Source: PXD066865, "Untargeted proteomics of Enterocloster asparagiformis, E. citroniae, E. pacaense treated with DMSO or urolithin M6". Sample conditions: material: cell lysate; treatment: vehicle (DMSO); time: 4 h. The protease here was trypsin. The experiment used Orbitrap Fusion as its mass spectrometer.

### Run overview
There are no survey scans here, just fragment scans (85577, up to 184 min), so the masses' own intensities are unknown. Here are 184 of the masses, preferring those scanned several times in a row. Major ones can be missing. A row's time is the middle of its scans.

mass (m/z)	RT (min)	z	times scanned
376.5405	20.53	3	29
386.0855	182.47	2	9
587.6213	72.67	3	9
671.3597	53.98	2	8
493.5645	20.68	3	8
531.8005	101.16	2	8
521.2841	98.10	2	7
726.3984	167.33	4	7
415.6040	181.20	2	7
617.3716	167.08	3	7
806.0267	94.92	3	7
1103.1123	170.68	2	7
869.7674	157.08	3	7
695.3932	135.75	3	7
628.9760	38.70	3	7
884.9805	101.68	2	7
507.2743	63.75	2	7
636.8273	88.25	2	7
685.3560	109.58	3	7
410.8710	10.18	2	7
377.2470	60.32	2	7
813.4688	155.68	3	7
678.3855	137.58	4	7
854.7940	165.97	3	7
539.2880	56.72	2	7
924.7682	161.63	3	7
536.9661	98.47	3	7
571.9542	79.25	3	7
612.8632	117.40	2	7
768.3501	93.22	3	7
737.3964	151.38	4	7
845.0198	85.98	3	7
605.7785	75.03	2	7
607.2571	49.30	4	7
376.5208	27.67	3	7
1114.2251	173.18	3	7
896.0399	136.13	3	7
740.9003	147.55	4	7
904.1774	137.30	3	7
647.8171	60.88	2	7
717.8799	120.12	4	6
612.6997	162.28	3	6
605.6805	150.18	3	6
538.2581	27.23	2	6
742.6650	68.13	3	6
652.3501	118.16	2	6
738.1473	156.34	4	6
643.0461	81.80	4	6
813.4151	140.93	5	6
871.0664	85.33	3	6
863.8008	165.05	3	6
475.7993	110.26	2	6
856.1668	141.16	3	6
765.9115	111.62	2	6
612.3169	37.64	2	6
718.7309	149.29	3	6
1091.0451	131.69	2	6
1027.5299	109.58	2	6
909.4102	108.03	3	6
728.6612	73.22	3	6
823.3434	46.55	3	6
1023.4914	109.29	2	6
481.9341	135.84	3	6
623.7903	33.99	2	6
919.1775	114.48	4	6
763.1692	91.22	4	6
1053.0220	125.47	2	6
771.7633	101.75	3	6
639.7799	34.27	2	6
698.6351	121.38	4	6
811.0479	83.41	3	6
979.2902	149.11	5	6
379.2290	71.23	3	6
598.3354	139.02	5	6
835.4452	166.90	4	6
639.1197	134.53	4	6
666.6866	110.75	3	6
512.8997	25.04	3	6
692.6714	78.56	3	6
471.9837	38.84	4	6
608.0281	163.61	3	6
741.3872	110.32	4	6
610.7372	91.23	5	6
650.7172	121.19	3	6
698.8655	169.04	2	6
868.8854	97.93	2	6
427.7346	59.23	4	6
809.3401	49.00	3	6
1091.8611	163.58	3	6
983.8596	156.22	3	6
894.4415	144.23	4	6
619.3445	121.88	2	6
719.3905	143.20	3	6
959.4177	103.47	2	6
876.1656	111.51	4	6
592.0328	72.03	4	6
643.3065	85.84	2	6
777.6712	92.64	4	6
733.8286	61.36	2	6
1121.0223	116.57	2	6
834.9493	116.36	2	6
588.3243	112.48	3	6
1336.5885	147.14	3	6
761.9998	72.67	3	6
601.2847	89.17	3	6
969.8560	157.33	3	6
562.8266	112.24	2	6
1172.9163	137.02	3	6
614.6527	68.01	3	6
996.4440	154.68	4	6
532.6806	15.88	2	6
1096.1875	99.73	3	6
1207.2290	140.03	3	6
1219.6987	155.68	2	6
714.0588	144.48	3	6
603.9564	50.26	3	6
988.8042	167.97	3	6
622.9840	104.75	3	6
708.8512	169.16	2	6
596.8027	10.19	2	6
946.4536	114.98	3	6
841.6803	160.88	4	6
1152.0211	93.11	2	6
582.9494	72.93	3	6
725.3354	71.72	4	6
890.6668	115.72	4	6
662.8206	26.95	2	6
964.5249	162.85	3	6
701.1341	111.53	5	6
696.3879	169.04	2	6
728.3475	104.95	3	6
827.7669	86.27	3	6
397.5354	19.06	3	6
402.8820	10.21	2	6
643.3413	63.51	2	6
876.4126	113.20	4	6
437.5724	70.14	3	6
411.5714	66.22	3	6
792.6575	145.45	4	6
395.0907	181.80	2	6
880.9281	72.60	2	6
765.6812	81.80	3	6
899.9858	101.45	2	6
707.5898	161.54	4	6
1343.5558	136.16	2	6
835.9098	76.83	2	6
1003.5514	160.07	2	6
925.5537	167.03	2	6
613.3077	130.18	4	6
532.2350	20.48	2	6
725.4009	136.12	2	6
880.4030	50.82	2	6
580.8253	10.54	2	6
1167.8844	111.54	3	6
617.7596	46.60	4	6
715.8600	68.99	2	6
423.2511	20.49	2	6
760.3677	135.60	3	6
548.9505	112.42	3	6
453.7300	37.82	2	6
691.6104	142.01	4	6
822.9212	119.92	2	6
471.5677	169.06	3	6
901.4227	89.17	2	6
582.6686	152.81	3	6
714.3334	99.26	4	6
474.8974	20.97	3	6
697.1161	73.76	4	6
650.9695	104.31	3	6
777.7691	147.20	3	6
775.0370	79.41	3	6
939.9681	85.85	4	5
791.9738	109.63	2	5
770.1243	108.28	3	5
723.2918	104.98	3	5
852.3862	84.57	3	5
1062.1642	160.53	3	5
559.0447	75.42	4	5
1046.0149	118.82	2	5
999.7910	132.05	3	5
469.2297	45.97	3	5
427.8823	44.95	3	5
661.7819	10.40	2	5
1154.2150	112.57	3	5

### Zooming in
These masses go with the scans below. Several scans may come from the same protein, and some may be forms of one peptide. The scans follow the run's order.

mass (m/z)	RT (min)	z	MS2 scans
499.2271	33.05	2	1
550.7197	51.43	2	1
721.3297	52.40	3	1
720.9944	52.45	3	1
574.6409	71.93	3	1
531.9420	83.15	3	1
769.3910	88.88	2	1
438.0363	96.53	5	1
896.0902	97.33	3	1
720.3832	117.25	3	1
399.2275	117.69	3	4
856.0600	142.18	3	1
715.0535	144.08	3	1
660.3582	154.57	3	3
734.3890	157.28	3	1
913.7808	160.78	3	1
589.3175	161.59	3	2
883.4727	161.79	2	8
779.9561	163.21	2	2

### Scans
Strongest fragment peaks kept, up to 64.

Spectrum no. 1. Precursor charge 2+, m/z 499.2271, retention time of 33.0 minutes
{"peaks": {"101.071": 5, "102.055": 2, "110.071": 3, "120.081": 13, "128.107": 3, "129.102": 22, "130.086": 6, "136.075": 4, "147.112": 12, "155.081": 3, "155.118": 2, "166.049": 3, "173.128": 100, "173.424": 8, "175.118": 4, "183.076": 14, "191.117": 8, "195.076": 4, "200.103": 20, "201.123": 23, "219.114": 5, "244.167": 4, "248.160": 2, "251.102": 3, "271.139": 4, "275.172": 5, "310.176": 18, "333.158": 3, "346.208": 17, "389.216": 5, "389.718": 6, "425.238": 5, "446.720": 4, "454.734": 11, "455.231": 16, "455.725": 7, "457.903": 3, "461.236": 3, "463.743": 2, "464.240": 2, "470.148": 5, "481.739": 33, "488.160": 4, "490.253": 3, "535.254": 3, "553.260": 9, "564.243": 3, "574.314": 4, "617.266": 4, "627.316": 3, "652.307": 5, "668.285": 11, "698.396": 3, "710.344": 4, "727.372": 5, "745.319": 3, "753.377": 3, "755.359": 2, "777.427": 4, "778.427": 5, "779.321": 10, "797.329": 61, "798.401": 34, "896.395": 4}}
Call: TVEDQDYK - 0.99
From: P-type Cu(+) transporter (GPL26_09155, A0AA41FE16, Enterocloster citroniae)
Peaks accounted for:
| m/z | ion |
|---|---|
| 101.071 | imm Q |
| 102.055 | imm E |
| 129.102 | y1-H2O |
| 130.086 | y1-NH3 |
| 136.075 | imm Y |
| 147.112 | y1 |
| 173.128 | a2 |
| 201.123 | b2 |
| 310.176 | y2 |
| 488.160 | int(EDQD) |
| 535.254 | y4-H2O |
| 553.260 | y4 |
| 668.285 | y5 |
| 779.321 | y6-H2O |
| 797.329 | y6 |
| 896.395 | y7 |

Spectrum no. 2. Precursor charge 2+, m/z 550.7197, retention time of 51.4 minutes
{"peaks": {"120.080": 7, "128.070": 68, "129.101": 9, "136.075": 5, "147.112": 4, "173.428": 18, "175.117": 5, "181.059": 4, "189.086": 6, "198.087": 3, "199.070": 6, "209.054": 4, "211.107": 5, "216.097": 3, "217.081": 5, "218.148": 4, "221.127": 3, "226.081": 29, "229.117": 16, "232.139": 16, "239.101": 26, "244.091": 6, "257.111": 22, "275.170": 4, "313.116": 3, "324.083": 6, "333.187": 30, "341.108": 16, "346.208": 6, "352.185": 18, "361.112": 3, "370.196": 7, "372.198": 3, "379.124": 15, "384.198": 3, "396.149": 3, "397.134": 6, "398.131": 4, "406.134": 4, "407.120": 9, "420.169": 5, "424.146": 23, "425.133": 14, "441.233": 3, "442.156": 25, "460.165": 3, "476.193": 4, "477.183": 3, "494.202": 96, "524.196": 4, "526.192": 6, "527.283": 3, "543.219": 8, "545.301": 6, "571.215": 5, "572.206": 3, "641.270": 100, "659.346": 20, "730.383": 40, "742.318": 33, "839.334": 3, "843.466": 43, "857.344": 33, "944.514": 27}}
Call: ENDTFC[+58.0055]TGR - 0.90
From: a variant or close relative of Flavorubredoxin (ABID13_000168, A0A3E2VFB8, Enterocloster citroniae)
Peaks accounted for:
| m/z | ion |
|---|---|
| 120.080 | imm F |
| 175.117 | y1 |
| 189.086 | int(DT-CO) |
| 199.070 | int(DT-H2O) |
| 216.097 | a2 |
| 217.081 | int(DT) |
| 226.081 | b2-H2O |
| 232.139 | y2 |
| 244.091 | b2 |
| 333.187 | y3 |
| 341.108 | b3-H2O |
| 420.169 | y7-H2O++ |
| 442.156 | b4-H2O |
| 460.165 | b4 |
| 476.193 | y4-H2O |
| 494.202 | y4 |
| 641.270 | y5 |
| 742.318 | y6 |
| 839.334 | y7-H2O |
| 857.344 | y7 |

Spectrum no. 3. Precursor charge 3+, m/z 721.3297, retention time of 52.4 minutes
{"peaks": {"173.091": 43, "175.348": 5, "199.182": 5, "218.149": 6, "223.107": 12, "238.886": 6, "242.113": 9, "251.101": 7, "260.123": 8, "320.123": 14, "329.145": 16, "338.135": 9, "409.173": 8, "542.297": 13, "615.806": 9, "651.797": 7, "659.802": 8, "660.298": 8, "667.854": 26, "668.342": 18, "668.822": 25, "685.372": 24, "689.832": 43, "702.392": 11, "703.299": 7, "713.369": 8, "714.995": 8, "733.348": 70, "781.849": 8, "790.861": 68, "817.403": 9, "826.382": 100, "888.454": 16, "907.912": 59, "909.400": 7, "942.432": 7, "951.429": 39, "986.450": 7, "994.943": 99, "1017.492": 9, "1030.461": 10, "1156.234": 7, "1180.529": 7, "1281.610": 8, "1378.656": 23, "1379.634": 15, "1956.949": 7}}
Call: TASSYADSPTYEADREQAAK at M+1 - 0.99
From: Polysaccharide deacetylase (ABID13_005275, A0ABV2G5P4, Enterocloster citroniae)
Peaks accounted for:
| m/z | ion |
|---|---|
| 173.091 | b2 |
| 218.149 | y2 |
| 223.107 | int(SY-CO) |
| 242.113 | b3-H2O |
| 251.101 | int(SY) |
| 260.123 | b3 |
| 320.123 | int(SSY-H2O) |
| 329.145 | b4-H2O |
| 338.135 | int(SSY) |
| 409.173 | int(ASSY) |
| 689.832 | y12++ |
| 702.392 | y6 |
| 714.995 | parent-H2O+++ |
| 733.348 | y13++ |
| 781.849 | y14-H2O++ |
| 790.861 | y14++ |
| 826.382 | y15++ |
| 888.454 | y8 |
| 907.912 | y16++ |
| 951.429 | y17++ |
| 994.943 | y18++ |
| 1017.492 | y9 |
| 1030.461 | y19++ |
| 1281.610 | y11 |
| 1378.656 | y12 |

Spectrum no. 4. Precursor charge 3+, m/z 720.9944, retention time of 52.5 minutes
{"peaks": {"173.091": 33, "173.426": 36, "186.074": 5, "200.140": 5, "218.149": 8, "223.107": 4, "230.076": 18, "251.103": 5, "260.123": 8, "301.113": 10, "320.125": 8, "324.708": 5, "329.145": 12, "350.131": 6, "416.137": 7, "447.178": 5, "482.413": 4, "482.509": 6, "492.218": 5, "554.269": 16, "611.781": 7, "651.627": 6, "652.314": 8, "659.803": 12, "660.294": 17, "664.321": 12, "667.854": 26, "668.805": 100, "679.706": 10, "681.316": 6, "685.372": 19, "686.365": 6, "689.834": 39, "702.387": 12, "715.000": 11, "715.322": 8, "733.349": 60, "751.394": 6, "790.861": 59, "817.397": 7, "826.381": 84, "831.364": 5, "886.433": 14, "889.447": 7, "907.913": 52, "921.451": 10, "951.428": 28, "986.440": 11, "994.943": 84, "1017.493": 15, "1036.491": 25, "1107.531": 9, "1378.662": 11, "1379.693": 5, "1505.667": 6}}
Call: TASSYADSPTYEADREQAAK - 0.99
From: Polysaccharide deacetylase (ABID13_005275, A0ABV2G5P4, Enterocloster citroniae)
Peaks accounted for:
| m/z | ion |
|---|---|
| 173.091 | b2 |
| 200.140 | y2-H2O |
| 218.149 | y2 |
| 223.107 | int(SY-CO) |
| 251.103 | int(SY) |
| 260.123 | b3 |
| 329.145 | b4-H2O |
| 681.316 | y12-NH3++ |
| 689.834 | y12++ |
| 702.387 | y6 |
| 715.322 | parent-NH3+++ |
| 733.349 | y13++ |
| 790.861 | y14++ |
| 826.381 | y15++ |
| 907.913 | y16++ |
| 951.428 | y17++ |
| 994.943 | y18++ |
| 1017.493 | y9 |
| 1378.662 | y12 |

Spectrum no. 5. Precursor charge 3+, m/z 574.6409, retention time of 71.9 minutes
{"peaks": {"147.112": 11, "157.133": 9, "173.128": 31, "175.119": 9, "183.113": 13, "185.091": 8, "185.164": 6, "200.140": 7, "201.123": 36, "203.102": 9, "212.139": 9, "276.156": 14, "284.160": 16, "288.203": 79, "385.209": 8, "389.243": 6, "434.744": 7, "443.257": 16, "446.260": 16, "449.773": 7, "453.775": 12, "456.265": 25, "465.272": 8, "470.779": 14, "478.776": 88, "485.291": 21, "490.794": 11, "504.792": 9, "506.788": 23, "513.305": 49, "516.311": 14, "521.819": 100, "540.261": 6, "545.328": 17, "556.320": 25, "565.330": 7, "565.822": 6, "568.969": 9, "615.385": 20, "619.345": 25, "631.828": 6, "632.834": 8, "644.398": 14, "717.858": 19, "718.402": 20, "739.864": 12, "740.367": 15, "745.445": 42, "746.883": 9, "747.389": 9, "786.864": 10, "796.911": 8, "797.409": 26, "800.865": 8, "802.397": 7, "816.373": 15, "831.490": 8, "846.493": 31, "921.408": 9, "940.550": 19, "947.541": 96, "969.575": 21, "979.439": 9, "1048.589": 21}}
Call: KTVEDQDYKVLDIR - 0.99
From: P-type Cu(+) transporter (GPL26_09155, A0AA41FE16, Enterocloster citroniae)
Peaks accounted for:
| m/z | ion |
|---|---|
| 175.119 | y1 |
| 212.139 | b2-H2O |
| 288.203 | y2 |
| 453.775 | y7++ |
| 516.311 | y4 |
| 568.969 | parent-NH3+++ |
| 615.385 | y5 |
| 632.834 | y10++ |
| 717.858 | b12++ |
| 746.883 | y12++ |
| 747.389 | y12++ iso1 |
| 797.409 | y13++ |
| 816.373 | b7 |
| 979.439 | b8 |

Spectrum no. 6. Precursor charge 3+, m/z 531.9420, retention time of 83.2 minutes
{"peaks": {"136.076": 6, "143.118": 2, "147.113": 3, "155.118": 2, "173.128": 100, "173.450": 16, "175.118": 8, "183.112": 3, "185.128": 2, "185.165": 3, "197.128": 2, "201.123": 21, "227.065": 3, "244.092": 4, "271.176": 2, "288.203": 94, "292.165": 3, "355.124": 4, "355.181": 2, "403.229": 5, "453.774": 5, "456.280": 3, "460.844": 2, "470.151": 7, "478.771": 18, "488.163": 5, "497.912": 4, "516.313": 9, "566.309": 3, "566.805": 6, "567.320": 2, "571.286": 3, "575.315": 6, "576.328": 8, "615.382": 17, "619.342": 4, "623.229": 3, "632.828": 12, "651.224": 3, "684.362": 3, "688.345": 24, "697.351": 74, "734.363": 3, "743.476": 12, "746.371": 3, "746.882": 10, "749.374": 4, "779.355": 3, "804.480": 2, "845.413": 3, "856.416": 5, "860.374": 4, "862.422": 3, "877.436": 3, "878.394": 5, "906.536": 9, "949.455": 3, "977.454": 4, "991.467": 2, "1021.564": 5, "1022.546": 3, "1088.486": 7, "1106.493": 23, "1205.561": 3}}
Compared with scan 5, the neutral mass is about 128.10 Da lighter. The peaks in common include scan 5's y1, y2, y4, y5, y7++, y10++ and y12++.
Call: TVEDQDYKVLDIR - 0.99
From: P-type Cu(+) transporter (GPL26_09155, A0AA41FE16, Enterocloster citroniae)
Peaks accounted for:
| m/z | ion |
|---|---|
| 136.076 | imm Y |
| 173.128 | a2 |
| 175.118 | y1 |
| 183.112 | b2-H2O |
| 201.123 | b2 |
| 244.092 | int(DQ) |
| 271.176 | y2-NH3 |
| 288.203 | y2 |
| 292.165 | int(YK) |
| 403.229 | y3 |
| 453.774 | y7++ |
| 456.280 | int(KVLD) |
| 488.163 | int(EDQD) |
| 516.313 | y4 |
| 566.309 | y9-H2O++ |
| 566.805 | y9-NH3++ |
| 575.315 | y9++ |
| 615.382 | y5 |
| 632.828 | y10++ |
| 688.345 | y11-H2O++ |
| 697.351 | y11++ |
| 743.476 | y6 |
| 746.882 | y12++ |
| 906.536 | y7 |
| 1021.564 | y8 |

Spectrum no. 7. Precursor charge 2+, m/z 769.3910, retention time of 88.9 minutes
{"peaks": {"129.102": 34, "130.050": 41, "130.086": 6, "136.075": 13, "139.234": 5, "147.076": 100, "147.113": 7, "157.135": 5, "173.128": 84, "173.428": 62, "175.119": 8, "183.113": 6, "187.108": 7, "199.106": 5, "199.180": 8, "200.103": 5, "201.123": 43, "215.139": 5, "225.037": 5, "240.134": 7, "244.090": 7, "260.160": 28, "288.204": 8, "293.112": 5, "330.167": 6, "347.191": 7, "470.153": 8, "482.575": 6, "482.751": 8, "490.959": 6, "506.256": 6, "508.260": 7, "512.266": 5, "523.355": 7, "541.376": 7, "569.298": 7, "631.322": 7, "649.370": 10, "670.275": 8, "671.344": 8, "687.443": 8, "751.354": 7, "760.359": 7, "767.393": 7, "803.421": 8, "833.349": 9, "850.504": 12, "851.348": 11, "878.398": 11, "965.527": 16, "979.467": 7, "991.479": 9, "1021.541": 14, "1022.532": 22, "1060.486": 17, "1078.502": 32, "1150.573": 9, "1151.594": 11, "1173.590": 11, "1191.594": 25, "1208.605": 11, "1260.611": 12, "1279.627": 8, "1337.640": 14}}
Compared with scan 1, the neutral mass is about 540.33 Da heavier. Recurring here: that scan's b2. Shifted by that mass: scan 1's y1 to 687.443 (y6 here), y2 to 850.504 (y7 here), y5 to 1208.605 (y10 here), y6 to 1337.640 (y11 here).
Call: TVEDQDYKVISIQ - 0.99
From: a variant or close relative of P-type Cu(+) transporter (GPL26_09155, A0AA41FE16, Enterocloster citroniae)
Peaks accounted for:
| m/z | ion |
|---|---|
| 130.050 | y1-NH3 |
| 136.075 | imm Y |
| 147.076 | y1 |
| 173.128 | a2 |
| 183.113 | b2-H2O |
| 201.123 | b2 |
| 244.090 | int(DQ) |
| 260.160 | y2 |
| 330.167 | b3 |
| 347.191 | y3 |
| 506.256 | int(DYKV) |
| 670.275 | b6-H2O |
| 687.443 | y6 |
| 850.504 | y7 |
| 851.348 | b7 |
| 965.527 | y8 |
| 1060.486 | b9-H2O |
| 1078.502 | b9 |
| 1173.590 | b10-H2O |
| 1191.594 | b10 |
| 1208.605 | y10 |
| 1260.611 | b11-H2O |
| 1337.640 | y11 |

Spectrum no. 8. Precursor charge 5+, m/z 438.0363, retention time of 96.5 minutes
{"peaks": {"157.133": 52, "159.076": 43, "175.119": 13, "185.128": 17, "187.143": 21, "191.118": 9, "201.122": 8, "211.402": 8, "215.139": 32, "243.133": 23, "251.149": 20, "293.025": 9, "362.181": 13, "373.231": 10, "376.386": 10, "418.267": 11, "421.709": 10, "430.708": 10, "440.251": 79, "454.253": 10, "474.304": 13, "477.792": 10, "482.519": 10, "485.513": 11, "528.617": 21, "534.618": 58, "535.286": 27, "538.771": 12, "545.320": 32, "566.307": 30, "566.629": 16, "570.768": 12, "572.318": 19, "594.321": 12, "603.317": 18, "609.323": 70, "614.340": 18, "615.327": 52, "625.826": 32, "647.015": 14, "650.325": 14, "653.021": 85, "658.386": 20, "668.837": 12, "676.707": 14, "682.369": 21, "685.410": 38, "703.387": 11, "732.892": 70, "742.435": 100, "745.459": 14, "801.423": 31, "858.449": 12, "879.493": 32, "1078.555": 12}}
Call: ASALEIHTLC[+58.0055]PLHGPVWRK - 0.90
From: a variant or close relative of Flavorubredoxin (ABID13_000168, A0A3E2VFB8, Enterocloster citroniae)
Peaks accounted for:
| m/z | ion |
|---|---|
| 157.133 | int(AL-CO) |
| 159.076 | b2 |
| 185.128 | int(AL) |
| 187.143 | int(TL-CO) |
| 215.139 | int(TL) |
| 243.133 | int(LE) |
| 251.149 | int(IH) |
| 440.251 | y7++ |
| 534.618 | y13+++ |
| 545.320 | y9++ |
| 566.629 | b16+++ |
| 615.327 | y15+++ |
| 625.826 | y10++ |
| 653.021 | y16+++ |
| 682.369 | y11++ |
| 685.410 | y5 |
| 732.892 | y12++ |
| 742.435 | y6 |
| 801.423 | y13++ |
| 879.493 | y7 |

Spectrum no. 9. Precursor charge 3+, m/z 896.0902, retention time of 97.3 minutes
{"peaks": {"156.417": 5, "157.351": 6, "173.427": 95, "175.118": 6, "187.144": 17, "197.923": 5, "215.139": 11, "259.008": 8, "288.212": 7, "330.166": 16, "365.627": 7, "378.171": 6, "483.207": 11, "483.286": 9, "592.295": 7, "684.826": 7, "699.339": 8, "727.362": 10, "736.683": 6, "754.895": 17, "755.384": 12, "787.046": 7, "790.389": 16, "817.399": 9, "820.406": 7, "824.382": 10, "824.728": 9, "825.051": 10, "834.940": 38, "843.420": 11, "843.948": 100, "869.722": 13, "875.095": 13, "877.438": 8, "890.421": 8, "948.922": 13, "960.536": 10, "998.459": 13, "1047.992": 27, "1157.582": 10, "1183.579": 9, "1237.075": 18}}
Call: TLDYVVVN[+0.9840]HM[+15.9949]EPDHC[+58.0055]ATLGEIVR - 0.75
From: a variant or close relative of Flavorubredoxin (ABID13_000168, A0A3E2VFB8, Enterocloster citroniae), if the peptide is right
Peaks accounted for:
| m/z | ion |
|---|---|
| 175.118 | y1 |
| 187.144 | a2 |
| 215.139 | b2 |
| 330.166 | b3 |
| 592.295 | b5 |
| 684.826 | y12++ |
| 890.421 | parent-NH3+++ |
| 948.922 | y16++ |
| 998.459 | y17++ |
| 1047.992 | y18++ |

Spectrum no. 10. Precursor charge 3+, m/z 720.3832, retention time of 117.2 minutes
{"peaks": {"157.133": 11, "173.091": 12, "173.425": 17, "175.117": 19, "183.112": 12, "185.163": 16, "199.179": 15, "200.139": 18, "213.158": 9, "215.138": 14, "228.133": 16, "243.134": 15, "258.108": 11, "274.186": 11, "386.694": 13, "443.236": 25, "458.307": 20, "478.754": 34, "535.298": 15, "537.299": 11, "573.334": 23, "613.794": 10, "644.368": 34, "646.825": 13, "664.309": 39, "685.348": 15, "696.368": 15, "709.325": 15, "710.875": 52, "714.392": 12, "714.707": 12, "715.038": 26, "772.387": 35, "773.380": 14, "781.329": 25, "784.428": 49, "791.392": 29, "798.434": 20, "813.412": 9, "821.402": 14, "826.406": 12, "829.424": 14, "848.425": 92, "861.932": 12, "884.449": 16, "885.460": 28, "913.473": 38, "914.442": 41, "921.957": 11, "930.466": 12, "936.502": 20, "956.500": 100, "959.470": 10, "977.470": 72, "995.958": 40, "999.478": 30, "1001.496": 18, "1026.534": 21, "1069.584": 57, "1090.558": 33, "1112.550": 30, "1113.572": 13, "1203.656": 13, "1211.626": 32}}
Call: SALKEDQLAILEGM(+15.99)ADAIVR - 0.99
From: a variant or close relative of Flavorubredoxin (ABID13_000168, A0A3E2VFB8, Enterocloster citroniae)
Peaks accounted for:
| m/z | ion |
|---|---|
| 175.117 | y1 |
| 185.163 | int(IV-CO) |
| 213.158 | int(IV) |
| 215.138 | int(LE-CO) |
| 243.134 | int(LE) |
| 258.108 | int(ADA) |
| 274.186 | y2 |
| 386.694 | b7++ |
| 443.236 | b8++ |
| 458.307 | y4 |
| 478.754 | b9++ |
| 535.298 | b10++ |
| 573.334 | y5 |
| 644.368 | y6 |
| 714.707 | parent-NH3+++ |
| 715.038 | parent-NH3+++ iso1 |
| 772.387 | b7 |
| 784.428 | y8-CH4SO |
| 848.425 | y8 |
| 885.460 | b8 |
| 913.473 | y9-CH4SO |
| 956.500 | b9 |
| 977.470 | y9 |
| 1069.584 | b10 |
| 1090.558 | y10 |

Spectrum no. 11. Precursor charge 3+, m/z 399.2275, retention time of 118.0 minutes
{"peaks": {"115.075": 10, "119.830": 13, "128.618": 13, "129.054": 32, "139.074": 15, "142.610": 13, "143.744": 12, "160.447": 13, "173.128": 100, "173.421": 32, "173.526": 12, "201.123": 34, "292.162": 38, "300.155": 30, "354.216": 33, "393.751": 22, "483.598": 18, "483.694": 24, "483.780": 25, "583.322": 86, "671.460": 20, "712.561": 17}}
Call: unidentified

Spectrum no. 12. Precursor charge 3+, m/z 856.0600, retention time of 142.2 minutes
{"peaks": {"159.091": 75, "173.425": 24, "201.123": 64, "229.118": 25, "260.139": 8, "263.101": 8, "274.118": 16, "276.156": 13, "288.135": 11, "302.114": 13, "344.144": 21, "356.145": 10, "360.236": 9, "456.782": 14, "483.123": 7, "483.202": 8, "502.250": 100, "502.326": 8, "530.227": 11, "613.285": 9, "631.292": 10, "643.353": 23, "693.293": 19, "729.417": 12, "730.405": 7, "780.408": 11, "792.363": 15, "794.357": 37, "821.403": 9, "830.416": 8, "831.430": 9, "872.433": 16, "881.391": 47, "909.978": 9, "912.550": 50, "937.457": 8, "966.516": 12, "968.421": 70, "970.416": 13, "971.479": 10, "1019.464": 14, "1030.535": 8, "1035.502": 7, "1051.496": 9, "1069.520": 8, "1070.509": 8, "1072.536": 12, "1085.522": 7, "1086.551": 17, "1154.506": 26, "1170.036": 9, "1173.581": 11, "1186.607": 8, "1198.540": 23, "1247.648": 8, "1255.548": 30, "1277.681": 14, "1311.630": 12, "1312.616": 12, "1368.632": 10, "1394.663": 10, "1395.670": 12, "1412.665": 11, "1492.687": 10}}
Call: DIDWYVDKYLTWSSYEPEEK - 0.99
From: a variant or close relative of Flavorubredoxin (ABID13_000168, A0A3E2VFB8, Enterocloster citroniae)
Peaks accounted for:
| m/z | ion |
|---|---|
| 159.091 | imm W |
| 201.123 | a2 |
| 229.118 | b2 |
| 260.139 | int(TW-CO) |
| 274.118 | int(WS) |
| 276.156 | y2 |
| 288.135 | int(TW) |
| 302.114 | int(DW) |
| 344.144 | b3 |
| 356.145 | int(EPE) |
| 502.250 | y4 |
| 530.227 | b4 |
| 613.285 | y5-H2O |
| 631.292 | y5 |
| 693.293 | b5 |
| 792.363 | b6 |
| 794.357 | y6 |
| 821.403 | y13-H2O++ |
| 881.391 | y7 |
| 937.457 | y15++ |
| 968.421 | y8 |
| 1154.506 | y9 |
| 1198.540 | b9 |
| 1255.548 | y10 |
| 1311.630 | b10 |
| 1368.632 | y11 |
| 1394.663 | b11-H2O |
| 1395.670 | b11-H2O iso1 |
| 1412.665 | b11 |

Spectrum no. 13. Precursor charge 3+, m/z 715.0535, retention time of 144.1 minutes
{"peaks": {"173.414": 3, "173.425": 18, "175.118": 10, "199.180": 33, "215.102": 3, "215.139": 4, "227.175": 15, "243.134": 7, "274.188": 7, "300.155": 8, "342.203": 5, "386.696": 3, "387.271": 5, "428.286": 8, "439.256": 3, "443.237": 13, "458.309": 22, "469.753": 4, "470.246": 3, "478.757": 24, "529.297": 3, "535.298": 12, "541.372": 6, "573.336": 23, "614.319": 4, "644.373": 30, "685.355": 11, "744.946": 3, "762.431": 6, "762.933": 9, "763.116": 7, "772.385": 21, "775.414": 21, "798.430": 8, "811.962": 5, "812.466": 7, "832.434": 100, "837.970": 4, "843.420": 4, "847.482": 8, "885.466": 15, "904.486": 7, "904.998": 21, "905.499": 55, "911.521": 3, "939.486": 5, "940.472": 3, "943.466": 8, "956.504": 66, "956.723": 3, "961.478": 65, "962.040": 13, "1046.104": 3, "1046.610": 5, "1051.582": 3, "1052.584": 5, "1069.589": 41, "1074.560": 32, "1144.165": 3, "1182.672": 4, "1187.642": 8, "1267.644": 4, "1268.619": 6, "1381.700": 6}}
Relative to scan 10, the neutral mass is about 15.99 Da lighter. The peaks in common include that scan's b9++, b10, b10++, y1, y2, y4, y5 and y6. Shifted by that mass: scan 10's y8 to 832.434, y9 to 961.478, y10 to 1074.560.
Call: SALKEDQLAILEGMADAIVR - 0.99
From: a variant or close relative of Flavorubredoxin (ABID13_000168, A0A3E2VFB8, Enterocloster citroniae)
Peaks accounted for:
| m/z | ion |
|---|---|
| 175.118 | y1 |
| 199.180 | int(IL-CO) |
| 215.139 | int(LE-CO) |
| 227.175 | int(IL) |
| 243.134 | int(LE) |
| 274.188 | y2 |
| 300.155 | int(LEG) |
| 386.696 | b7++ |
| 387.271 | y3 |
| 443.237 | b8++ |
| 458.309 | y4 |
| 469.753 | b9-H2O++ |
| 470.246 | b9-NH3++ |
| 478.757 | b9++ |
| 529.297 | b5 |
| 535.298 | b10++ |
| 573.336 | y5 |
| 644.373 | y6 |
| 772.385 | b7 |
| 775.414 | y7 |
| 832.434 | y8 |
| 843.420 | b16++ |
| 885.466 | b8 |
| 939.486 | b9-NH3 |
| 943.466 | y9-H2O |
| 956.504 | b9 |
| 961.478 | y9 |
| 1051.582 | b10-H2O |
| 1069.589 | b10 |
| 1074.560 | y10 |
| 1182.672 | b11 |
| 1187.642 | y11 |

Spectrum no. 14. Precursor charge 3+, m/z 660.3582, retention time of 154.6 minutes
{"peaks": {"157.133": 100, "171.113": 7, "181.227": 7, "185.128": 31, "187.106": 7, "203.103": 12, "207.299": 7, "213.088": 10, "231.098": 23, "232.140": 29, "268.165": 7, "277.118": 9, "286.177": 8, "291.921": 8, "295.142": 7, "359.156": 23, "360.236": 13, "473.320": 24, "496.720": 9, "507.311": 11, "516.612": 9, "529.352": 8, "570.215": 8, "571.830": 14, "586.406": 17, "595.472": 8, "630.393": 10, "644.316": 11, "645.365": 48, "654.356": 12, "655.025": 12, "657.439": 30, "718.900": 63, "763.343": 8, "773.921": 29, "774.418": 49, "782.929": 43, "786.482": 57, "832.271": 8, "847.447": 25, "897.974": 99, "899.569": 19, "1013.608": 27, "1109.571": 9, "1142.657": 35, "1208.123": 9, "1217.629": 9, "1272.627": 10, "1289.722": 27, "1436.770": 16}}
Call: AITEQFFENIEAILKGR - 0.99
From: a variant or close relative of Flavorubredoxin (ABID13_000168, A0A3E2VFB8, Enterocloster citroniae)
Peaks accounted for:
| m/z | ion |
|---|---|
| 157.133 | a2 |
| 185.128 | b2 |
| 203.103 | int(TE-CO) |
| 213.088 | int(TE-H2O) |
| 231.098 | int(TE) |
| 232.140 | y2 |
| 268.165 | b3-H2O |
| 277.118 | int(FE) |
| 286.177 | b3 |
| 295.142 | int(FF) |
| 359.156 | int(TEQ) |
| 360.236 | y3 |
| 473.320 | y4 |
| 507.311 | y9++ |
| 571.830 | y10++ |
| 586.406 | y5 |
| 645.365 | y11++ |
| 654.356 | parent-H2O+++ |
| 657.439 | y6 |
| 718.900 | y12++ |
| 773.921 | y13-H2O++ |
| 774.418 | y13-NH3++ |
| 782.929 | y13++ |
| 786.482 | y7 |
| 847.447 | y14++ |
| 897.974 | y15++ |
| 899.569 | y8 |
| 1013.608 | y9 |
| 1142.657 | y10 |
| 1289.722 | y11 |
| 1436.770 | y12 |

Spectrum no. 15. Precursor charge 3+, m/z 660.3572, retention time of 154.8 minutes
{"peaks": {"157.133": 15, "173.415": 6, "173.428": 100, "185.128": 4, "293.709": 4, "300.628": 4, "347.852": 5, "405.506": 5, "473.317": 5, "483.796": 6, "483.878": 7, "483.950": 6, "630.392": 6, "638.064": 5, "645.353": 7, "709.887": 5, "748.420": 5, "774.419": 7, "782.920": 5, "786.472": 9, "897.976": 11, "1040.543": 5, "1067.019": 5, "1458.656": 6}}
Same precursor as scan 14 and at about the same time. The peaks in common include scan 14's b2, y4, y7, y11++, y13++ and y15++.
Call: AITEQFFENIEAILKGR - 0.90
From: a variant or close relative of Flavorubredoxin (ABID13_000168, A0A3E2VFB8, Enterocloster citroniae)
Peaks accounted for:
| m/z | ion |
|---|---|
| 157.133 | a2 |
| 185.128 | b2 |
| 293.709 | y5++ |
| 473.317 | y4 |
| 645.353 | y11++ |
| 709.887 | y12-H2O++ |
| 774.419 | y13-NH3++ |
| 782.920 | y13++ |
| 786.472 | y7 |
| 897.976 | y15++ |

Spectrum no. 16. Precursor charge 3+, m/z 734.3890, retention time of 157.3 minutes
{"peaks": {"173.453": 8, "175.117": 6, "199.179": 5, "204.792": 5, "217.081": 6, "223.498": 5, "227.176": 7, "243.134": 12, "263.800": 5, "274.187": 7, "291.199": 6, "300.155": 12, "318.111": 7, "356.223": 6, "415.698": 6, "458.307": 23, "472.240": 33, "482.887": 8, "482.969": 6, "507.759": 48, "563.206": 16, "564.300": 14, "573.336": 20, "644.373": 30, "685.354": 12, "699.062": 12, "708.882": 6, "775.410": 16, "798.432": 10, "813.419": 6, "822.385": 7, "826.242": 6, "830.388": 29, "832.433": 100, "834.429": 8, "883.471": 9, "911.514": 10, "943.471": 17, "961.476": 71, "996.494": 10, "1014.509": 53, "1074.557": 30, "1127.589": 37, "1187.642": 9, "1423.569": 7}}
Call: SALK(+58.01)EDQLAILEGMADAIVR - 0.45
From: a variant or close relative of Flavorubredoxin (ABID13_000168, A0A3E2VFB8, Enterocloster citroniae), if the peptide is right
Peaks accounted for:
| m/z | ion |
|---|---|
| 175.117 | y1 |
| 199.179 | int(IL-CO) |
| 227.176 | int(IL) |
| 243.134 | int(LE) |
| 274.187 | y2 |
| 300.155 | int(LEG) |
| 318.111 | int(EGM) |
| 415.698 | b7++ |
| 458.307 | y4 |
| 472.240 | b8++ |
| 507.759 | b9++ |
| 564.300 | b10++ |
| 573.336 | y5 |
| 644.373 | y6 |
| 775.410 | y7 |
| 830.388 | b7 |
| 832.433 | y8 |
| 943.471 | b8 |
| 961.476 | y9 |
| 996.494 | b9-H2O |
| 1014.509 | b9 |
| 1074.557 | y10 |
| 1127.589 | b10 |
| 1187.642 | y11 |

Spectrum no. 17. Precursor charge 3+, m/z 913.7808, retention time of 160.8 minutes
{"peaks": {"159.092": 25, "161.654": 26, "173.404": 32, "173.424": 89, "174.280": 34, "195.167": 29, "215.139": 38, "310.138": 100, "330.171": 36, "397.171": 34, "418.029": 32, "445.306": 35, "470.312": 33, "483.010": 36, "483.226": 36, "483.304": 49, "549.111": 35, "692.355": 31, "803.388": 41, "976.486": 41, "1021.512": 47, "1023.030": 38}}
Call: LTDLFDAAEIFDPARPTPVSWSYQ - 0.60
From: Polysaccharide deacetylase (ABID13_005275, A0ABV2G5P4, Enterocloster citroniae), if the peptide is right
Peaks accounted for:
| m/z | ion |
|---|---|
| 159.092 | imm W |
| 215.139 | b2 |
| 310.138 | y2 |
| 330.171 | b3 |
| 397.171 | y3 |

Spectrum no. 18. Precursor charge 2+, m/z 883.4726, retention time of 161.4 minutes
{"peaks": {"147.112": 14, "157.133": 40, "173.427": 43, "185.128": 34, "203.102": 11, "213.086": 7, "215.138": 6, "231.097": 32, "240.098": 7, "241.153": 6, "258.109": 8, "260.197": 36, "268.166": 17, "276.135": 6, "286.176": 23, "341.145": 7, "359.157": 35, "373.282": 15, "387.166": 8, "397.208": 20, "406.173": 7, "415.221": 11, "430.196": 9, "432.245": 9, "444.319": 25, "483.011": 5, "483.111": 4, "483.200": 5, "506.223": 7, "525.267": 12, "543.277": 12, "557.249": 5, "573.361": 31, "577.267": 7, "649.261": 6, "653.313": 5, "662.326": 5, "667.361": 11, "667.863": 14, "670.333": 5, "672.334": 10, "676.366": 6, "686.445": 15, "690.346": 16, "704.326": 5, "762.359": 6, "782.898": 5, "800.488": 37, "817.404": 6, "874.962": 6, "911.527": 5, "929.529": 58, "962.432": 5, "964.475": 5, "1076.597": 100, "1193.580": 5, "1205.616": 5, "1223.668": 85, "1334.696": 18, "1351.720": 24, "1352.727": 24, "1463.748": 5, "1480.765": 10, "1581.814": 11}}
Compared with scan 15, the neutral mass is about 213.12 Da lighter. Recurring here: scan 15's b2. Shifted by that mass, divided by the ion's charge: that scan's y4 to 260.197 (y2 here), y7 to 573.361 (y5 here), y13++ to 676.366 (y11++ here).
Call: AITEQFFENIEAILK - 0.99
From: a variant or close relative of Flavorubredoxin (ABID13_000168, A0A3E2VFB8, Enterocloster citroniae)
Peaks accounted for:
| m/z | ion |
|---|---|
| 147.112 | y1 |
| 157.133 | a2 |
| 185.128 | b2 |
| 203.102 | int(TE-CO) |
| 213.086 | int(TE-H2O) |
| 215.138 | int(IT) |
| 231.097 | int(TE) |
| 240.098 | int(EQ-H2O) |
| 258.109 | int(EQ) |
| 260.197 | y2 |
| 268.166 | b3-H2O |
| 276.135 | int(QF) |
| 286.176 | b3 |
| 341.145 | int(TEQ-H2O) |
| 359.157 | int(TEQ) |
| 373.282 | y3 |
| 397.208 | b4-H2O |
| 415.221 | b4 |
| 444.319 | y4 |
| 506.223 | int(TEQF) |
| 525.267 | b5-H2O |
| 543.277 | b5 |
| 573.361 | y5 |
| 667.361 | y11-H2O++ |
| 667.863 | y11-H2O++ iso1 |
| 672.334 | b6-H2O |
| 676.366 | y11++ |
| 686.445 | y6 |
| 690.346 | b6 |
| 782.898 | y13-NH3++ |
| 800.488 | y7 |
| 874.962 | parent-NH3++ |
| 911.527 | y8-H2O |
| 929.529 | y8 |
| 1076.597 | y9 |
| 1193.580 | b10 |
| 1223.668 | y10 |
| 1334.696 | y11-NH3 |
| 1351.720 | y11 |
| 1352.727 | y11 iso1 |
| 1463.748 | y12-NH3 |
| 1480.765 | y12 |
| 1581.814 | y13 |

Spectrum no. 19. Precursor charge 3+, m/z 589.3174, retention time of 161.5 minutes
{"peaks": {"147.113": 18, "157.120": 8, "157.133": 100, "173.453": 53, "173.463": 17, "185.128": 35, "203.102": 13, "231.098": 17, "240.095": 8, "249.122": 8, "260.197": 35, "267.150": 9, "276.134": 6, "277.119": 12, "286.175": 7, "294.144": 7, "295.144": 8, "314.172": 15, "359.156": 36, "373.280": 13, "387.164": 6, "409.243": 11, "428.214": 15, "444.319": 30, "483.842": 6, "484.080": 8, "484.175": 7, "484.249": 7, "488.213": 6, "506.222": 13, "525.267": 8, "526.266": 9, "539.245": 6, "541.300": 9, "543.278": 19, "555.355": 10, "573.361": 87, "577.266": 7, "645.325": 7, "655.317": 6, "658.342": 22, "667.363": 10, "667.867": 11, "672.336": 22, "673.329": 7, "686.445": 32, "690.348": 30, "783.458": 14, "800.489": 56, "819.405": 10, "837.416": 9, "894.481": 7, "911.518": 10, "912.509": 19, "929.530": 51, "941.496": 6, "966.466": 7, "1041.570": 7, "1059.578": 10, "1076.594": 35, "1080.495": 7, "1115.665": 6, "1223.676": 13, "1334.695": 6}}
The same neutral mass as scan 18, in a different charge state and at about the same time. The peaks in common include that scan's y3, y4, y5, y6, y7, y8, y9 and y10.
Call: AITEQFFENIEAILK - 0.99
From: a variant or close relative of Flavorubredoxin (ABID13_000168, A0A3E2VFB8, Enterocloster citroniae)
Peaks accounted for:
| m/z | ion |
|---|---|
| 147.113 | y1 |
| 157.133 | a2 |
| 185.128 | b2 |
| 203.102 | int(TE-CO) |
| 231.098 | int(TE) |
| 249.122 | int(FE-CO) |
| 260.197 | y2 |
| 267.150 | int(FF-CO) |
| 276.134 | int(QF) |
| 277.119 | int(FE) |
| 286.175 | b3 |
| 295.144 | int(FF) |
| 314.172 | int(IEA) |
| 359.156 | int(TEQ) |
| 373.280 | y3 |
| 428.214 | int(NIEA) |
| 444.319 | y4 |
| 506.222 | int(TEQF) |
| 525.267 | b5-H2O |
| 543.278 | b5 |
| 555.355 | y5-H2O |
| 573.361 | y5 |
| 667.363 | y11-H2O++ |
| 667.867 | y11-H2O++ iso1 |
| 672.336 | b6-H2O |
| 673.329 | b6-NH3 |
| 686.445 | y6 |
| 690.348 | b6 |
| 783.458 | y7-NH3 |
| 800.489 | y7 |
| 819.405 | b7-H2O |
| 837.416 | b7 |
| 911.518 | y8-H2O |
| 912.509 | y8-NH3 |
| 929.530 | y8 |
| 966.466 | b8 |
| 1059.578 | y9-NH3 |
| 1076.594 | y9 |
| 1080.495 | b9 |
| 1223.676 | y10 |
| 1334.695 | y11-NH3 |

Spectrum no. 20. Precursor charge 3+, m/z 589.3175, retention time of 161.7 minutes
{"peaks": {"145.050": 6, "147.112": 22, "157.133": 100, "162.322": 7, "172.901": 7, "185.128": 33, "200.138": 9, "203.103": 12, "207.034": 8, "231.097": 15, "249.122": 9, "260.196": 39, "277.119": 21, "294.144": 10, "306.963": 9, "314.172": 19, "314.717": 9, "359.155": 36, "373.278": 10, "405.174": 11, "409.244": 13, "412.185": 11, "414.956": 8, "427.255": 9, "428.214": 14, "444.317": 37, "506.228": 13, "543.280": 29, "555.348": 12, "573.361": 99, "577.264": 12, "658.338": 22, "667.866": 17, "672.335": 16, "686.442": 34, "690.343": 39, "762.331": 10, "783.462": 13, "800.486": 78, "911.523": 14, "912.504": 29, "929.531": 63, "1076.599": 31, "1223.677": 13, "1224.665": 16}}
Same neutral mass as scan 18, in a different charge state and at about the same time. Recurring here: that scan's y3, y4, y5, y6, y7, y8, y9 and y10.
Call: AITEQFFENIEAILK - 0.99
From: a variant or close relative of Flavorubredoxin (ABID13_000168, A0A3E2VFB8, Enterocloster citroniae)
Peaks accounted for:
| m/z | ion |
|---|---|
| 147.112 | y1 |
| 157.133 | a2 |
| 185.128 | b2 |
| 203.103 | int(TE-CO) |
| 231.097 | int(TE) |
| 249.122 | int(FE-CO) |
| 260.196 | y2 |
| 277.119 | int(FE) |
| 314.172 | int(IEA) |
| 359.155 | int(TEQ) |
| 373.278 | y3 |
| 405.174 | int(EQF) |
| 427.255 | int(IEAI) |
| 428.214 | int(NIEA) |
| 444.317 | y4 |
| 543.280 | b5 |
| 555.348 | y5-H2O |
| 573.361 | y5 |
| 672.335 | b6-H2O |
| 686.442 | y6 |
| 690.343 | b6 |
| 783.462 | y7-NH3 |
| 800.486 | y7 |
| 911.523 | y8-H2O |
| 912.504 | y8-NH3 |
| 929.531 | y8 |
| 1076.599 | y9 |
| 1223.677 | y10 |

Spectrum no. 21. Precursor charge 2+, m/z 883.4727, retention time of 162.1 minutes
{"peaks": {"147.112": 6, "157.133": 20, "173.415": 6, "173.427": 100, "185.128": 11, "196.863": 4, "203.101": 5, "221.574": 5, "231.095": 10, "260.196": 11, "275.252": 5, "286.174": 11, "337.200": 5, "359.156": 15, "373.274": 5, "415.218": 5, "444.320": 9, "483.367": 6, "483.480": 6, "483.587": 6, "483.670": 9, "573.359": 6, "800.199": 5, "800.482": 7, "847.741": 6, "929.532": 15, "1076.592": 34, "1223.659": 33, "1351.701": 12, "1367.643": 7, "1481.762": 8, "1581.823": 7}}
Same neutral mass as scan 20, in a different charge state and at about the same time. The peaks in common include that scan's y2, y3, y4, y5, y7, y8, y9 and y10.
Call: AITEQFFENIEAILK - 0.99
From: a variant or close relative of Flavorubredoxin (ABID13_000168, A0A3E2VFB8, Enterocloster citroniae)
Peaks accounted for:
| m/z | ion |
|---|---|
| 147.112 | y1 |
| 157.133 | a2 |
| 185.128 | b2 |
| 203.101 | int(TE-CO) |
| 231.095 | int(TE) |
| 260.196 | y2 |
| 286.174 | b3 |
| 359.156 | int(TEQ) |
| 373.274 | y3 |
| 415.218 | b4 |
| 444.320 | y4 |
| 573.359 | y5 |
| 800.482 | y7 |
| 929.532 | y8 |
| 1076.592 | y9 |
| 1223.659 | y10 |
| 1351.701 | y11 |
| 1581.823 | y13 |

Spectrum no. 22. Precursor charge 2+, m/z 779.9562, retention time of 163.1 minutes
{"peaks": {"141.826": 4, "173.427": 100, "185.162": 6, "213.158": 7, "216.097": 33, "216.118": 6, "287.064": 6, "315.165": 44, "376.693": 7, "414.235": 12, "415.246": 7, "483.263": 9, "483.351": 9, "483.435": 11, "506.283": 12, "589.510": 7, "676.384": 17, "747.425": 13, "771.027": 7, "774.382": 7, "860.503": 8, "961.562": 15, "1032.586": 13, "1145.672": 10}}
Call: SNLVIAFKNLGINR - 0.90
From: Knr4/Smi1-like domain-containing protein (CLOSTASPAR_03892, C0D3Q1, [Clostridium] asparagiforme)
Peaks accounted for:
| m/z | ion |
|---|---|
| 315.165 | b3 |
| 414.235 | b4 |
| 961.562 | y8 |
| 1032.586 | y9 |
| 1145.672 | y10 |

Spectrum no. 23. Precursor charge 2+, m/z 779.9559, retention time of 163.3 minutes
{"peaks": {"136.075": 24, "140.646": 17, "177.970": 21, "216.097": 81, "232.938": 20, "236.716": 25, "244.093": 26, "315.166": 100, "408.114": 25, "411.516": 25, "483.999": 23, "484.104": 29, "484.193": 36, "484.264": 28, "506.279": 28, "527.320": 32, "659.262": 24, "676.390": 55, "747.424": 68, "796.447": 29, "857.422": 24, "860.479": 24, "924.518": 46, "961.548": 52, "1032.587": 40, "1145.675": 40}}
The same precursor as scan 22 and at about the same time. The peaks in common include scan 22's b3, y8, y9 and y10.
Call: SNLVIAFKNLGINR - 0.90
From: Knr4/Smi1-like domain-containing protein (CLOSTASPAR_03892, C0D3Q1, [Clostridium] asparagiforme)
Peaks accounted for:
| m/z | ion |
|---|---|
| 315.166 | b3 |
| 527.320 | b5 |
| 961.548 | y8 |
| 1032.587 | y9 |
| 1145.675 | y10 |

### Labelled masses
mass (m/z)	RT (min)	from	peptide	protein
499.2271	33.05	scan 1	TVEDQDYK	P-type Cu(+) transporter (A0AA41FE16)
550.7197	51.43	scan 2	ENDTFC[+58.0055]TGR	a variant or close relative of Flavorubredoxin (A0A3E2VFB8)
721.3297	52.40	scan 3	TASSYADSPTYEADREQAAK at M+1	Polysaccharide deacetylase (A0ABV2G5P4)
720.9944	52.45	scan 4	TASSYADSPTYEADREQAAK	Polysaccharide deacetylase (A0ABV2G5P4)
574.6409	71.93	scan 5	KTVEDQDYKVLDIR	P-type Cu(+) transporter (A0AA41FE16)
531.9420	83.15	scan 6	TVEDQDYKVLDIR	P-type Cu(+) transporter (A0AA41FE16)
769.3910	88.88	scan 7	TVEDQDYKVISIQ	a variant or close relative of P-type Cu(+) transporter (A0AA41FE16)
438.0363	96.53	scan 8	ASALEIHTLC[+58.0055]PLHGPVWRK	a variant or close relative of Flavorubredoxin (A0A3E2VFB8)
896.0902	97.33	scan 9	TLDYVVVN[+0.9840]HM[+15.9949]EPDHC[+58.0055]ATLGEIVR (uncertain)	a variant or close relative of Flavorubredoxin (A0A3E2VFB8), if the peptide is right
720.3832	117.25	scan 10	SALKEDQLAILEGM(+15.99)ADAIVR	a variant or close relative of Flavorubredoxin (A0A3E2VFB8)
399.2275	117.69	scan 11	not assigned	-
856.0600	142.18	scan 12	DIDWYVDKYLTWSSYEPEEK	a variant or close relative of Flavorubredoxin (A0A3E2VFB8)
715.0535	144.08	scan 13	SALKEDQLAILEGMADAIVR	a variant or close relative of Flavorubredoxin (A0A3E2VFB8)
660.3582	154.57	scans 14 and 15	AITEQFFENIEAILKGR	a variant or close relative of Flavorubredoxin (A0A3E2VFB8)
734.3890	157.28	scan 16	SALK(+58.01)EDQLAILEGMADAIVR (only a guess)	a variant or close relative of Flavorubredoxin (A0A3E2VFB8), if the peptide is right
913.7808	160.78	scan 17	LTDLFDAAEIFDPARPTPVSWSYQ (uncertain)	Polysaccharide deacetylase (A0ABV2G5P4), if the peptide is right
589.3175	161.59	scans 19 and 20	AITEQFFENIEAILK	a variant or close relative of Flavorubredoxin (A0A3E2VFB8)
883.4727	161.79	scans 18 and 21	AITEQFFENIEAILK	a variant or close relative of Flavorubredoxin (A0A3E2VFB8)
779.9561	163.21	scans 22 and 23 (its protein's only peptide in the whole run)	SNLVIAFKNLGINR	Knr4/Smi1-like domain-containing protein (C0D3Q1) (rests on one peptide)

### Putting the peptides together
- Scans 1, 5, 6 and 7: 4 peptides of P-type Cu(+) transporter (GPL26_09155, A0AA41FE16, Enterocloster citroniae) or of its close relatives.
- Scans 2, 8, 10, 12, 13, 14, 15, 18, 19, 20 and 21: 6 peptides of Flavorubredoxin (ABID13_000168, A0A3E2VFB8, Enterocloster citroniae) or of its close relatives. Scans 9 and 16 may belong here too.